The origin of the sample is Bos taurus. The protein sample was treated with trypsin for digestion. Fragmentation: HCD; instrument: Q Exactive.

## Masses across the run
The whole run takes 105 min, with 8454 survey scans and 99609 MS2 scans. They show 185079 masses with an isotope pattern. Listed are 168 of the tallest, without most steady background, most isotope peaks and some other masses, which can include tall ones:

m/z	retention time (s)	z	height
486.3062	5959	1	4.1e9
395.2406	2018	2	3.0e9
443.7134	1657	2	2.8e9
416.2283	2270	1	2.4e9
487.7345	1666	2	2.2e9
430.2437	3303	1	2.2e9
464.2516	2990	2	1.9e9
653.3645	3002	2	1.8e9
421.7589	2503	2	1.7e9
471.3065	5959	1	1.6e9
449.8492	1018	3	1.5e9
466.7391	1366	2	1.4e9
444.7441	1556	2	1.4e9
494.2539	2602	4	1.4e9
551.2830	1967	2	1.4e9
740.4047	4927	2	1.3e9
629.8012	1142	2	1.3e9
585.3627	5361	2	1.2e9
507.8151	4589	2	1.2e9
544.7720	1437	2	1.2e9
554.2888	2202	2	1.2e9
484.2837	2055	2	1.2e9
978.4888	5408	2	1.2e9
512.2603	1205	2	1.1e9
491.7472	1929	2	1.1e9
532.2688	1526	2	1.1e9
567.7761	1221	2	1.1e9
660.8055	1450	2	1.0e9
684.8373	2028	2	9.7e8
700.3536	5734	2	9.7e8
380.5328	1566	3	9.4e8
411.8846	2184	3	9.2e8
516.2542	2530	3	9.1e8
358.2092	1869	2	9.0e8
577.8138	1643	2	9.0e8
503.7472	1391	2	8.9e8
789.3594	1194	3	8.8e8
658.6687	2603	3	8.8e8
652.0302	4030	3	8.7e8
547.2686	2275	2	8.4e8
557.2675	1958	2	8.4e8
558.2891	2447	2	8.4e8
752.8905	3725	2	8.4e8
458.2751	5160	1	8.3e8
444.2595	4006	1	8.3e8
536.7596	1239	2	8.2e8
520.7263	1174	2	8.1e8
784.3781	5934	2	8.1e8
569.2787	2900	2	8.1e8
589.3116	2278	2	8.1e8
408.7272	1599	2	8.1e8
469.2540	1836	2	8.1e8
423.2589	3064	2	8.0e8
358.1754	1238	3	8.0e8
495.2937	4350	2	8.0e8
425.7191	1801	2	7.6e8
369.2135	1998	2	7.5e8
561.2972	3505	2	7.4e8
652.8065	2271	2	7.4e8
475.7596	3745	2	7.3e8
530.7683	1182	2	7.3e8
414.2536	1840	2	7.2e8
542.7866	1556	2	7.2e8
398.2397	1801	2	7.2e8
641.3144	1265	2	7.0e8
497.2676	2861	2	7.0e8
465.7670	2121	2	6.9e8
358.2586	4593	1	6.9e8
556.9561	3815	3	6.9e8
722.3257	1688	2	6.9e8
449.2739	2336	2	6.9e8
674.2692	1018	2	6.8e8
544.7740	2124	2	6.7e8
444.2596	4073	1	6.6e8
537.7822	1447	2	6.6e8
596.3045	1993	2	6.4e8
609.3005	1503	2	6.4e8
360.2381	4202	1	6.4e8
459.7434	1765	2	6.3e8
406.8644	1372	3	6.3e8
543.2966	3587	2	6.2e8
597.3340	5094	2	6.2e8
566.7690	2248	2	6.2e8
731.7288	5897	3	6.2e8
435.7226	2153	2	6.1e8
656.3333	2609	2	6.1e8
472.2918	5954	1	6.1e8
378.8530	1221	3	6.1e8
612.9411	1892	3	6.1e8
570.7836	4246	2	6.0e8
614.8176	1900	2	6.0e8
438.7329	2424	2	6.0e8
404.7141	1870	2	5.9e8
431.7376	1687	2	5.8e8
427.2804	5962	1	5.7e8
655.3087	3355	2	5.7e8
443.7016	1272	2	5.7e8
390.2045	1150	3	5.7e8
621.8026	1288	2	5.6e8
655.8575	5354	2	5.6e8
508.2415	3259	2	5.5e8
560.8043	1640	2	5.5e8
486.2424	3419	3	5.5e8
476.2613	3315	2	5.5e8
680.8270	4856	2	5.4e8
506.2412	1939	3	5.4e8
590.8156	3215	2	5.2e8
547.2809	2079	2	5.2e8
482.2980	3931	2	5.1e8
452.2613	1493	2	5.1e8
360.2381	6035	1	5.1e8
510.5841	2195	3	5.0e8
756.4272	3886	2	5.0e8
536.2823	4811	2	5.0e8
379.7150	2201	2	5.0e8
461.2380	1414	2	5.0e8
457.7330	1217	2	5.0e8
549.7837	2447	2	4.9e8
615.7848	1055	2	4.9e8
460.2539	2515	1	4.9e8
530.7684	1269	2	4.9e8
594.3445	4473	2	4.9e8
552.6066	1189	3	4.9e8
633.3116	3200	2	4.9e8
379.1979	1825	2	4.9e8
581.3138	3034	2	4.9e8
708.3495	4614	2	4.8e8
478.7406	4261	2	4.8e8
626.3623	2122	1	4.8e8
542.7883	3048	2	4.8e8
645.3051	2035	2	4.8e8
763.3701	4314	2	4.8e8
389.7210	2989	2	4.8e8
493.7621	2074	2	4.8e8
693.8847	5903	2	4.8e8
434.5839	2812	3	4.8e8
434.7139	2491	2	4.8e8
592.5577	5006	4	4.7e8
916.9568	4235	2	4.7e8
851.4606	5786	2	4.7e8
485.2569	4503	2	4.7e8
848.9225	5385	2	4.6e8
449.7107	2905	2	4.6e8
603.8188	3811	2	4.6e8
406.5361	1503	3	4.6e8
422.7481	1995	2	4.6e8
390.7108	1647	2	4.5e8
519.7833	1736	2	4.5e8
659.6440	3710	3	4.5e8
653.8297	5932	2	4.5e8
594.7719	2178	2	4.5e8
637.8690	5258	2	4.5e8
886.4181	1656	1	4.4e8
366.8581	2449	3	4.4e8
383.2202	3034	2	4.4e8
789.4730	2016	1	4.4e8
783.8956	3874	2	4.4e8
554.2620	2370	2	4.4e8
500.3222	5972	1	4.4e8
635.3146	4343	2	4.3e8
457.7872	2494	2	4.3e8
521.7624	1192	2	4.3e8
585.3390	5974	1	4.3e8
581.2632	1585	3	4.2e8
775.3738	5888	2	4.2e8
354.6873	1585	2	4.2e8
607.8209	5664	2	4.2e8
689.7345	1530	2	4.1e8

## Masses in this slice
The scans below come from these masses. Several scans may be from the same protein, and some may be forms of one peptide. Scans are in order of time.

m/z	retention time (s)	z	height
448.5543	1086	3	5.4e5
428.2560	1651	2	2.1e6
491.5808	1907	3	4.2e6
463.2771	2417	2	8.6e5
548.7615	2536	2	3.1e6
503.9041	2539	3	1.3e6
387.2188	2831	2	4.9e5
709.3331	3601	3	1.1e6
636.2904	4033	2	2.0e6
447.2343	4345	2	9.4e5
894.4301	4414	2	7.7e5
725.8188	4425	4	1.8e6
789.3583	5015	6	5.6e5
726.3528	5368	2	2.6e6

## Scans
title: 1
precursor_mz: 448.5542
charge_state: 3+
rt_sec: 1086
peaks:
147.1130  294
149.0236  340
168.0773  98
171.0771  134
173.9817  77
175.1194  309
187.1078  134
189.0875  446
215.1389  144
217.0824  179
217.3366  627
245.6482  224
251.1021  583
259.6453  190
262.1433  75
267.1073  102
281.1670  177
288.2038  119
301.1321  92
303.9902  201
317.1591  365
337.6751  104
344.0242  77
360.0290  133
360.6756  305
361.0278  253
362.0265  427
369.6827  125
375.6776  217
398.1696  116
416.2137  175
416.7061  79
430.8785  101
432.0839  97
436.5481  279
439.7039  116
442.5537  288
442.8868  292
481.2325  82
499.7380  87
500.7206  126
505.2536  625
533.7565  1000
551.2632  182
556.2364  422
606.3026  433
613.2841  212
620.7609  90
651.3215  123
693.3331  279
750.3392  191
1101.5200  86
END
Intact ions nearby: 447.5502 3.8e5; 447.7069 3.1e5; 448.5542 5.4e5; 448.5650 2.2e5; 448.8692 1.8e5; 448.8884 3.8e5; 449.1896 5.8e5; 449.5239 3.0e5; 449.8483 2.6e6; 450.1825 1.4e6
Peaks accounted for:
y1 175.1194
a2 215.1389
b4-H2O(2+) 259.6453
y2 288.2038
b5-H2O(2+) 317.1591
b6-H2O(2+) 360.6756
b6(2+) 369.6827
b8-H2O(2+) 439.7039
p-H2O(3+) 442.5537
p-H2O(3+)+i 442.8868
y4 505.2536
y9(2+) 551.2632
y5 606.3026
b5 651.3215
y6 693.3331
y9 1101.5200
Top hit: EIRHN[Deamidated]STGC[Carbamidomethyl]LR (95%)
From: Clusterin (CLU, P17697)

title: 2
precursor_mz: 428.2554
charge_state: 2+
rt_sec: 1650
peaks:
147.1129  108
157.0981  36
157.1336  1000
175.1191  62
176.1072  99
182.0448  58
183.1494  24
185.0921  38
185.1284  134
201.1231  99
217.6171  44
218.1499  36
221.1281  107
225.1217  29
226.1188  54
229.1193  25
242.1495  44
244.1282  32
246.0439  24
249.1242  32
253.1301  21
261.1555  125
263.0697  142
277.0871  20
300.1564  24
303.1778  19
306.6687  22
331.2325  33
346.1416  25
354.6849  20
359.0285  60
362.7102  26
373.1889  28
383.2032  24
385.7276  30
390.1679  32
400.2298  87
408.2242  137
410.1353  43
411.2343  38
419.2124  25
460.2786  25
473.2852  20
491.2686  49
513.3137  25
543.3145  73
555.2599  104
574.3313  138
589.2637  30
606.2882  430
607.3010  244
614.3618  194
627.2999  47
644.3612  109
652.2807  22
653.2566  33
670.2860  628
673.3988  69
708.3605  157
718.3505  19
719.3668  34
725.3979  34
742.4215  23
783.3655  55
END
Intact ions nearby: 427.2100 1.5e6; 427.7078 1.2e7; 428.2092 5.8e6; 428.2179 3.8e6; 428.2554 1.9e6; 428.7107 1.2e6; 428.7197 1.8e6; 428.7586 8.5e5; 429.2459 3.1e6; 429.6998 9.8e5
Peaks accounted for:
y1 175.1191
b2-NH3 225.1217
b2 242.1495
y2 303.1778
y6-H2O(2+) 362.7102
y3-NH3 383.2032
y3 400.2298
y4 513.3137
y5 614.3618
y6-NH3 725.3979
y6 742.4215
Top hit: LQTLPQR (90%)
From: Carboxypeptidase N subunit 2 (CPN2, A6QP30)

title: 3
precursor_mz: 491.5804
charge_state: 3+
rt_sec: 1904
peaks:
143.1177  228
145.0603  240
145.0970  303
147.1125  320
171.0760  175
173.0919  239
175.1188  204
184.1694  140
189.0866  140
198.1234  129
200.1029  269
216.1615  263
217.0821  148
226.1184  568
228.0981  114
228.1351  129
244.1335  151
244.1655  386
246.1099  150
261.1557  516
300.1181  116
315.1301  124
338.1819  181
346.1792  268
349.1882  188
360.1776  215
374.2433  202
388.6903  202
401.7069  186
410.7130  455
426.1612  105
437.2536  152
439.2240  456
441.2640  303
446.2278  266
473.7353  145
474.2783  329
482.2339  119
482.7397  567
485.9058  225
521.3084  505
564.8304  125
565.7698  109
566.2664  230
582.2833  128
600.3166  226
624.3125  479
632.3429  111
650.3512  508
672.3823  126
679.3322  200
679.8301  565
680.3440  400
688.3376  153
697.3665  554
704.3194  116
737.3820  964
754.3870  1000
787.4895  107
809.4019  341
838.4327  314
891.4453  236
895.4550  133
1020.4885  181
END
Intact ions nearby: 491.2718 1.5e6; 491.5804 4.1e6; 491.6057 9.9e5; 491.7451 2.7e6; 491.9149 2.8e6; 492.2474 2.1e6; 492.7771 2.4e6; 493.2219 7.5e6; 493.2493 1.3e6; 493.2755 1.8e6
Peaks accounted for:
y1 175.1188
a2 198.1234
b2 226.1184
y2 338.1819
y5(2+) 349.1882
b6(2+) 360.1776
b7(2+) 388.6903
y3 437.2536
y7(2+) 446.2278
p-NH3(3+) 485.9058
y9-H2O(2+) 565.7698
y9-NH3(2+) 566.2664
b5 582.2833
y4 600.3166
y10(2+) 624.3125
y11-H2O(2+) 679.3322
y11-NH3(2+) 679.8301
y5-NH3 680.3440
y11(2+) 688.3376
y5 697.3665
y6 754.3870
y7 891.4453
y8 1020.4885
Top hit: PQVQEHGPYVYR (99%)
From: Scavenger receptor class B member 1 (SCARB1, O18824)

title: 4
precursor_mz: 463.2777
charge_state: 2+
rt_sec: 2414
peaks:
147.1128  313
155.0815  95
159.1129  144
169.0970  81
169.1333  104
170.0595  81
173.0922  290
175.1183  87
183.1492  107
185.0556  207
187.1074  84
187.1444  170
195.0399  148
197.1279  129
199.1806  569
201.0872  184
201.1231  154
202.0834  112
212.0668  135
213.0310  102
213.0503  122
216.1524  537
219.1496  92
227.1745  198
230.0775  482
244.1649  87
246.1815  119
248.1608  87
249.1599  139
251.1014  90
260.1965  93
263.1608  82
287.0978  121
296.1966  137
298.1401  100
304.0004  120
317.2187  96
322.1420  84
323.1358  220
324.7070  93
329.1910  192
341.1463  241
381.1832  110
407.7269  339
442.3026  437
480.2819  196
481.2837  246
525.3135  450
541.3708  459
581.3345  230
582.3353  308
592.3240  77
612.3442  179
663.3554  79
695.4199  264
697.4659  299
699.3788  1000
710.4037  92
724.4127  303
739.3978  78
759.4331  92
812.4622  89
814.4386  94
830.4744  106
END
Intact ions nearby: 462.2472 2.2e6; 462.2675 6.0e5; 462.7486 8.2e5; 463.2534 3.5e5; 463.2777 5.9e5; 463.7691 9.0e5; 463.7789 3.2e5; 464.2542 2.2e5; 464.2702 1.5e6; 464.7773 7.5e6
Peaks accounted for:
y1 175.1183
a2 199.1806
b2 227.1745
y5(2+) 263.1608
b3-H2O 296.1966
y3 329.1910
b5-H2O 480.2819
y5 525.3135
y6 612.3442
y7 699.3788
y8 812.4622
Top hit: LLSSPVPGR (99%)
From: Integrin beta-2 (ITGB2, P32592)

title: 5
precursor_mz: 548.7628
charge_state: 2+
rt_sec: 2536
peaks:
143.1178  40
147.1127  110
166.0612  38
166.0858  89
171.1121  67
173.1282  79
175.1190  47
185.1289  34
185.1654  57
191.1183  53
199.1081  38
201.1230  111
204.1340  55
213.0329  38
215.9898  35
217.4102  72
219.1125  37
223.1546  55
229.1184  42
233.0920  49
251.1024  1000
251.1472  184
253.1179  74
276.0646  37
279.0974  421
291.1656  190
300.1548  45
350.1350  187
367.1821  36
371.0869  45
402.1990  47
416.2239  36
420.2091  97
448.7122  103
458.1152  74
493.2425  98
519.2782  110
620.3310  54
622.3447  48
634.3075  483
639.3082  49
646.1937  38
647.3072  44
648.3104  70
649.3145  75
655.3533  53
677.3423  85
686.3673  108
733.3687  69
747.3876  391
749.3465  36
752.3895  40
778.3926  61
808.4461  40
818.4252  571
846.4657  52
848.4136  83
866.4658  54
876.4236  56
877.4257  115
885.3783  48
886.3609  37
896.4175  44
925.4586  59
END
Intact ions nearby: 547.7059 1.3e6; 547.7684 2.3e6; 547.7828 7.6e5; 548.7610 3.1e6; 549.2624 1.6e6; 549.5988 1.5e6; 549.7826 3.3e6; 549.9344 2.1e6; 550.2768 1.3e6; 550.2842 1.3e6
Peaks accounted for:
y1 147.1127
int AL 185.1289
int LD-CO 201.1230
y2 204.1340
int LD 229.1184
a2 251.1024
b2 279.0974
y3 291.1656
int ALD 300.1548
b3 350.1350
y4-H2O 402.1990
y4 420.2091
y5 519.2782
y6 634.3075
y7 747.3876
y8 818.4252
Top hit: DYALDVESGK (99%)
From: Signal recognition particle subunit SRP68 (SRP68, A0A3Q1LNK7)

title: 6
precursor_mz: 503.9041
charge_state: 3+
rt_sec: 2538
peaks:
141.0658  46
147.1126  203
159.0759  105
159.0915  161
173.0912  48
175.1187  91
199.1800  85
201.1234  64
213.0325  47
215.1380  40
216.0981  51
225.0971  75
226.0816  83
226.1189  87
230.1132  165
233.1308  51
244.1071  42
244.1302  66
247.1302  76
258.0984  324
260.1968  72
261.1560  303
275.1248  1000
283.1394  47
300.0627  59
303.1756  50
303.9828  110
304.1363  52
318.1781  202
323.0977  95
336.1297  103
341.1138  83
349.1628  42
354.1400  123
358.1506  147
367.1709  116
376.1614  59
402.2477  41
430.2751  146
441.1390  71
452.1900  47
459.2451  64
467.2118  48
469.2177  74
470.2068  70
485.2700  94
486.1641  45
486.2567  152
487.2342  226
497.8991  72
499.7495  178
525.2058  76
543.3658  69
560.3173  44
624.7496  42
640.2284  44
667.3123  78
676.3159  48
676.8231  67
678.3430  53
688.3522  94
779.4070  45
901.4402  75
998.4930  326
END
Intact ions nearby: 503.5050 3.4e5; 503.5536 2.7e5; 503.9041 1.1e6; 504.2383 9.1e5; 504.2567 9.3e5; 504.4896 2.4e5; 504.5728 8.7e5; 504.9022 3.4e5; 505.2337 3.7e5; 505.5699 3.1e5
Peaks accounted for:
b2-H2O 141.0658
y1 147.1126
b2 159.0759
imm(W) 159.0915
y2 260.1968
int ESH-H2O 336.1297
int ESH 354.1400
p-H2O(3+) 497.8991
y8(2+) 499.7495
y4 560.3173
y11-H2O(2+) 667.3123
y11(2+) 676.3159
y11(2+)+i 676.8231
y7 901.4402
y8 998.4930
Top hit: GTESHPPEDNWLK (99%)
From: TGF-beta-activated kinase 1 and MAP3K7-binding protein 1 (TAB1, A0A3Q1LT51)

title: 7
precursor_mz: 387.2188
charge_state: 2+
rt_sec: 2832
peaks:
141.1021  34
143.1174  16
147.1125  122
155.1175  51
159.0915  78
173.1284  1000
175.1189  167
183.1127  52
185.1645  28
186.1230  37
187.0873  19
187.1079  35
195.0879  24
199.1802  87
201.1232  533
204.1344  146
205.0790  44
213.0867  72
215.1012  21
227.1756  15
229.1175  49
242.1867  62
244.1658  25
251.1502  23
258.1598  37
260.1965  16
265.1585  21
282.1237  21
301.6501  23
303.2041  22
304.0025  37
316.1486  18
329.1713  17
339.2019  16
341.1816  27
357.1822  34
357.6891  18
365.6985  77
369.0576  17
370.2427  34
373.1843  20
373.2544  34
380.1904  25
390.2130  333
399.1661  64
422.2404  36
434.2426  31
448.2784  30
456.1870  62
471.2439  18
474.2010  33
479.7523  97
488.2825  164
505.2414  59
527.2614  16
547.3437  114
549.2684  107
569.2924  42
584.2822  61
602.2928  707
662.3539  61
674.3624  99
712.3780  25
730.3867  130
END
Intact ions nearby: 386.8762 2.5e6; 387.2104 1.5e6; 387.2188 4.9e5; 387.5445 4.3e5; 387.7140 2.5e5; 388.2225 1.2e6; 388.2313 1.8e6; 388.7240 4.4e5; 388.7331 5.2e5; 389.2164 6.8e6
Peaks accounted for:
y1 147.1125
imm(W) 159.0915
y2-H2O 186.1230
y2-NH3 187.1079
y2 204.1344
a2 258.1598
y3 303.2041
y6-NH3(2+) 329.1713
y5 488.2825
y6 674.3624
Top hit: VWANVGK (90%)
From: phosphatidylinositol-3,4-bisphosphate 4-phosphatase (INPP4B, A0A3Q1LSR1)
Probable co-eluting peptide: TVDLKPDWGK/3 at m/z 386.88, with b2 201.1232, b3 316.1486, y3 390.2130, y4 505.2414, y5 602.2928, y6 730.3867

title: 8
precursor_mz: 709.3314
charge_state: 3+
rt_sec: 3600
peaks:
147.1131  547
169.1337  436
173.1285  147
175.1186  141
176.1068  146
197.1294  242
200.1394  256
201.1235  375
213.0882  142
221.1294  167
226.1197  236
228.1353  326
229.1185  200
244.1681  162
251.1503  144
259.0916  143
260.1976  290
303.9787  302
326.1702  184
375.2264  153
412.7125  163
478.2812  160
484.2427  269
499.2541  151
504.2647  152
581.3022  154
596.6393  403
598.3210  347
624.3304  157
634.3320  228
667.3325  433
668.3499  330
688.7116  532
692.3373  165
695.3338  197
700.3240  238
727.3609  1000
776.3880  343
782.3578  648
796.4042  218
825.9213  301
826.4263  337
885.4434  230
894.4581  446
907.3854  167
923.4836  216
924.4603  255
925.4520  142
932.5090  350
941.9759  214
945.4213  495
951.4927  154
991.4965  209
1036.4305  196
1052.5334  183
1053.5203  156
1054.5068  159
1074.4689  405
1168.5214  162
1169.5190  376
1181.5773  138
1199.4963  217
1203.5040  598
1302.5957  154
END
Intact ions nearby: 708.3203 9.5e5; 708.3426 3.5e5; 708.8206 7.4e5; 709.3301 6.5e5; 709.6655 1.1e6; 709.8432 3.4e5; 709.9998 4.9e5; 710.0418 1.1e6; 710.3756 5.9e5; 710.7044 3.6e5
Peaks accounted for:
y1 147.1131
b2-H2O 226.1197
y2 260.1976
int VEP 326.1702
y3 375.2264
b8(2+) 412.7125
int PSAVE 484.2427
b5 499.2541
y4 504.2647
b6-NH3 581.3022
b6 598.3210
y5 667.3325
y11(2+) 700.3240
b7 727.3609
y6 782.3578
b9 923.4836
y7 945.4213
b10 1052.5334
y8 1074.4689
b11 1181.5773
y9 1203.5040
y10 1302.5957
Top hit: DKPSAVEPVEEYDYEDLK (99%)
From: HBS1-like protein (HBS1L, Q2KHZ2)

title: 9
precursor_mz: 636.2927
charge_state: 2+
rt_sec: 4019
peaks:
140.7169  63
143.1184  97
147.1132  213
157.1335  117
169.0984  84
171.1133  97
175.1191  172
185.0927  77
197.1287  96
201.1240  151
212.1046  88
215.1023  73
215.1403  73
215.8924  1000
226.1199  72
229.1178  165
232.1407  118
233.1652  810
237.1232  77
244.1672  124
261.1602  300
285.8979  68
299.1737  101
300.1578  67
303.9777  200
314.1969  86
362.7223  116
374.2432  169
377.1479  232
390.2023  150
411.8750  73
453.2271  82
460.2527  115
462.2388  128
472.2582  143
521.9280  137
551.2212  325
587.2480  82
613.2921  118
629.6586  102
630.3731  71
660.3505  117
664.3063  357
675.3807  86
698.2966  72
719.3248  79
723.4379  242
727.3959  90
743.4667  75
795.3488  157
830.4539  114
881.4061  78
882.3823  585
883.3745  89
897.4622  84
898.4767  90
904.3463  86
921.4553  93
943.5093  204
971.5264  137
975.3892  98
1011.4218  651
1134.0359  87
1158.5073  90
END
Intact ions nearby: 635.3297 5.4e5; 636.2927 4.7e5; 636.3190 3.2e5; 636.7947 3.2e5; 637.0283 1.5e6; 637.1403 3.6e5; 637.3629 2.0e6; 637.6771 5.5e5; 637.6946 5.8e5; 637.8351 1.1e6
Peaks accounted for:
y1 175.1191
a2 233.1652
b2 261.1602
b3 390.2023
y4 551.2212
y5 664.3063
y6 795.3488
y7 882.3823
y8 1011.4218
Top hit: LFESMLSEC[Carbamidomethyl]R (99%)
From: Signal recognition particle subunit SRP68 (SRP68, A0A3Q1LNK7)

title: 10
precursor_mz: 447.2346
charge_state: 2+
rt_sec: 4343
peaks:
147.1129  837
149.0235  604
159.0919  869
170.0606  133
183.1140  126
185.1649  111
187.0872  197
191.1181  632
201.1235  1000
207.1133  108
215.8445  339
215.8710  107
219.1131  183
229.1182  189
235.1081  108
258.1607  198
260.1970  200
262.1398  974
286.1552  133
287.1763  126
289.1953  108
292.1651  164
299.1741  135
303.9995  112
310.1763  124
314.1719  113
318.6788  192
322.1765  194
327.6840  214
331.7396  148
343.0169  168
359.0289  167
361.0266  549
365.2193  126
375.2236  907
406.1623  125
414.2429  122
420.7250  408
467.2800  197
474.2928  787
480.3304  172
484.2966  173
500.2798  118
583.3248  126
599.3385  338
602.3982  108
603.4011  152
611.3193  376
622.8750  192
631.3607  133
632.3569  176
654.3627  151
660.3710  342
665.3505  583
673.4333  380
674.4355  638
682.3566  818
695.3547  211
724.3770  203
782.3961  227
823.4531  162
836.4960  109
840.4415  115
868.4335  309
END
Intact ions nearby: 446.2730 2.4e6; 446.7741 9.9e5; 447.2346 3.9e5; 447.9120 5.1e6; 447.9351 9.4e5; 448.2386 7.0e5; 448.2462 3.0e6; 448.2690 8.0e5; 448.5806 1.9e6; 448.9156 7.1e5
Peaks accounted for:
y1 147.1129
a2 201.1235
b2 229.1182
y2 260.1970
y4-H2O 500.2798
y5 665.3505
Top hit: DLFEELK (75%)
From: Glypican 4 (GPC4, F1MCX1), if the peptide is right

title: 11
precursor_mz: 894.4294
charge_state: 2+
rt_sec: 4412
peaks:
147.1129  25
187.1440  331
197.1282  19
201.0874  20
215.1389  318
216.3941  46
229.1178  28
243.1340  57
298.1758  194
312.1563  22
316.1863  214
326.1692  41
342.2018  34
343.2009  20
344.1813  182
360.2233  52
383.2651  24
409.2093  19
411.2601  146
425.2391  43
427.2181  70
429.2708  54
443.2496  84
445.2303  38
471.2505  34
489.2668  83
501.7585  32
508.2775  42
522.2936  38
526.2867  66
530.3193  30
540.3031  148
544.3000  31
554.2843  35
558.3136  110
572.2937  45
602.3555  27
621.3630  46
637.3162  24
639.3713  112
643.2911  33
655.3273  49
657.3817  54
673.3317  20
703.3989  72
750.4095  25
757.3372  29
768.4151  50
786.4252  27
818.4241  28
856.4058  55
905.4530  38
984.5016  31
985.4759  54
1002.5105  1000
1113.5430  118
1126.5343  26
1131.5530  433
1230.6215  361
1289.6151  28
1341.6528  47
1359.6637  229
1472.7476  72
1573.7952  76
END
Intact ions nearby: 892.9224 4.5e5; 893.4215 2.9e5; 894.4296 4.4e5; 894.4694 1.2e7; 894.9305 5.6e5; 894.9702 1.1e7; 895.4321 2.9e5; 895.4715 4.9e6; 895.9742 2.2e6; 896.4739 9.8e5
Peaks accounted for:
y1 147.1129
b2 201.0874
y3-NH3 298.1758
y10 1126.5343
y11 1289.6151
Top hit: EAVQAYSEFLM[Oxidation]TSAPK (55%)
From: Scavenger receptor class B member 1 (SCARB1, O18824), if the peptide is right
Probable co-eluting peptide: TITLEVEPSDTIENVK/2 at m/z 894.47, with b2 215.1389, b3 316.1863, y3 360.2233, b4 429.2708, y4 489.2668, b5 558.3136, b6 657.3817, y6 703.3989, b7 786.4252, y7 818.4241, y8 905.4530, y9 1002.5105, y10 1131.5530, y11 1230.6215, y12 1359.6637, y13 1472.7476, y14 1573.7952

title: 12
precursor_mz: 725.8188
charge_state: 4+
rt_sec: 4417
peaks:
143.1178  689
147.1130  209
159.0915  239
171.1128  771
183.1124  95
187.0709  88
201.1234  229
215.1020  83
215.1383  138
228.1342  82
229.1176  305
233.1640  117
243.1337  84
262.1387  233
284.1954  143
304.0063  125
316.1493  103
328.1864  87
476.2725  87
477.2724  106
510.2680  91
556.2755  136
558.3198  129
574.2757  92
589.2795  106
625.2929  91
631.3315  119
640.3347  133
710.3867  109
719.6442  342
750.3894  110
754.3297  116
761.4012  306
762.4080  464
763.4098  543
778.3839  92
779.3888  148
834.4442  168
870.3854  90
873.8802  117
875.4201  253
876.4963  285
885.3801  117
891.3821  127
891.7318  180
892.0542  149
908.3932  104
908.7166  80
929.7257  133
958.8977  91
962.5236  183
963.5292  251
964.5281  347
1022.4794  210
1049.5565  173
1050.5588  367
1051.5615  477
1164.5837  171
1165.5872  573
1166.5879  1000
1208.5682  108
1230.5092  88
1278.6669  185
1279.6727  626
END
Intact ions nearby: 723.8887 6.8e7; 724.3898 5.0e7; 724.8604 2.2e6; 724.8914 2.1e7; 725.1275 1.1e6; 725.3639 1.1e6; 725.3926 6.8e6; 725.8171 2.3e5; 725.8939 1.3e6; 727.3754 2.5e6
Peaks accounted for:
a2 201.1234
b2 229.1176
b3 316.1493
y4 510.2680
y5 625.2929
y6 754.3297
b8-CH4SO 870.3854
y7 885.3801
y22(3+) 891.3821
y23(3+) 929.7257
b16(2+) 958.8977
y10 1230.5092
Top hit: IDSLM[Oxidation]ENDREQSHVMDVMEDSFTR (80%); IDSLMENDREQSHVM[Oxidation]DVMEDSFTR (10%)
From: Clusterin (CLU, P17697)

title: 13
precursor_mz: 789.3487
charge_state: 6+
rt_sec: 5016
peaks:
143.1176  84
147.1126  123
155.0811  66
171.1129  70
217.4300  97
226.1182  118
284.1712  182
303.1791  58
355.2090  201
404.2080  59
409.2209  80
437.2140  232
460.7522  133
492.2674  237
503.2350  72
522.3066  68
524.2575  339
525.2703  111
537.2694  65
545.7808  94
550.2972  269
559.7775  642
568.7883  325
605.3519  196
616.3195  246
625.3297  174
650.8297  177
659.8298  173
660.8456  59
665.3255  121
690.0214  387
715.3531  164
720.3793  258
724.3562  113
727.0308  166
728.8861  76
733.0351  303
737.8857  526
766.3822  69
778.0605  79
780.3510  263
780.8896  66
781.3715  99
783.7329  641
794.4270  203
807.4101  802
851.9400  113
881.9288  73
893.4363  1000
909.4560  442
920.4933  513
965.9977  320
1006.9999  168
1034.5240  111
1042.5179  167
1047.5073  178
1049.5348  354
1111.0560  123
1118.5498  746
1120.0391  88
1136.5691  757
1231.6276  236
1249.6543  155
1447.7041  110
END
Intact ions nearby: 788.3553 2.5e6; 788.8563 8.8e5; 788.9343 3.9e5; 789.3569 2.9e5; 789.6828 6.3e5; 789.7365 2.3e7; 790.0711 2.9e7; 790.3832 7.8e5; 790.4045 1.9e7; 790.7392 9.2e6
Peaks accounted for: no ion series assigned
Top hit: unidentified

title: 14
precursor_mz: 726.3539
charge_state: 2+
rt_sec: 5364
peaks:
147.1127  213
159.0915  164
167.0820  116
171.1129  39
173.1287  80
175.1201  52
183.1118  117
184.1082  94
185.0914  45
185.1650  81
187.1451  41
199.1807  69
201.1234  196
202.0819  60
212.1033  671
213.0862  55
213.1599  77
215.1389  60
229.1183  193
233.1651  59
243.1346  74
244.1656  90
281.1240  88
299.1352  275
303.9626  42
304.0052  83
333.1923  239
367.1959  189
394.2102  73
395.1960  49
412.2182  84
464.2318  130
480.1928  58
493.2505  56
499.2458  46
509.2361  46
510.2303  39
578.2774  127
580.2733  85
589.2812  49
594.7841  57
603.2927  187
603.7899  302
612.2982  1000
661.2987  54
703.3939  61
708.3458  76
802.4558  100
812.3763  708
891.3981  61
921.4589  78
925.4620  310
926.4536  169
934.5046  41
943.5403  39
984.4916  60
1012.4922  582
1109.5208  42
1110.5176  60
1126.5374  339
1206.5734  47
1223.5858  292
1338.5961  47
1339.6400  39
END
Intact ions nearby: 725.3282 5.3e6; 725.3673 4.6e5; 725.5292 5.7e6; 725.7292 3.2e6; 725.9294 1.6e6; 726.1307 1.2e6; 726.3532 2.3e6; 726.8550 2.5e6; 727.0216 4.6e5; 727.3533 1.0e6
Peaks accounted for:
y1 147.1127
imm(W) 159.0915
int PN-CO 184.1082
int DP-CO 185.0914
a2 201.1234
int NS 202.0819
int PN 212.1033
int DP 213.0862
b2 229.1183
int PNS-H2O 281.1240
int PNS 299.1352
y2 333.1923
int PNSL 412.2182
y3 464.2318
int SFNM 480.1928
b5-H2O 509.2361
y4 578.2774
y10-H2O(2+) 603.2927
y10-NH3(2+) 603.7899
y10(2+) 612.2982
y11-NH3(2+) 661.2987
y6 812.3763
y7 925.4620
y8 1012.4922
y9 1126.5374
y10-NH3 1206.5734
y10 1223.5858
Top hit: IDPNSLSFNMWK (99%)
From: Scavenger receptor class B member 1 (SCARB1, O18824)

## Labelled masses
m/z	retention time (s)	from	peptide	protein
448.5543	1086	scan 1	EIRHN[Deamidated]STGC[Carbamidomethyl]LR	CLU
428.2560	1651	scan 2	LQTLPQR	CPN2
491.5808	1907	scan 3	PQVQEHGPYVYR	SCARB1
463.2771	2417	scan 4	LLSSPVPGR	ITGB2
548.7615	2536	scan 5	DYALDVESGK	SRP68
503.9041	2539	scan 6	GTESHPPEDNWLK	TAB1
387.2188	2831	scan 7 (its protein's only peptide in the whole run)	VWANVGK	INPP4B (rests on one peptide)
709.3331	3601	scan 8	DKPSAVEPVEEYDYEDLK	HBS1L
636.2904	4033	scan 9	LFESMLSEC[Carbamidomethyl]R	SRP68
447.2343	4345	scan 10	DLFEELK (uncertain)	GPC4, if the peptide is right
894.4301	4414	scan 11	EAVQAYSEFLM[Oxidation]TSAPK (uncertain)	SCARB1, if the peptide is right
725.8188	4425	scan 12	IDSLM[Oxidation]ENDREQSHVMDVMEDSFTR (site uncertain)	CLU
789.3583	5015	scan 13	unknown	-
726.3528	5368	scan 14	IDPNSLSFNMWK	SCARB1

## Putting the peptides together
- Scans 1 and 12: 2 peptides of Clusterin (CLU, P17697). These scans cover residues 153-176 and 279-289 of its 439 residues.
- Scans 3 and 14: 2 peptides of Scavenger receptor class B member 1 (SCARB1, O18824). These scans cover residues 46-57 and 84-95 of its 509 residues. Scan 11 may belong here too.
- Scans 5 and 9: 2 peptides of Signal recognition particle subunit SRP68 (SRP68, A0A3Q1LNK7). These scans cover residues 336-345 and 363-372 of its 626 residues.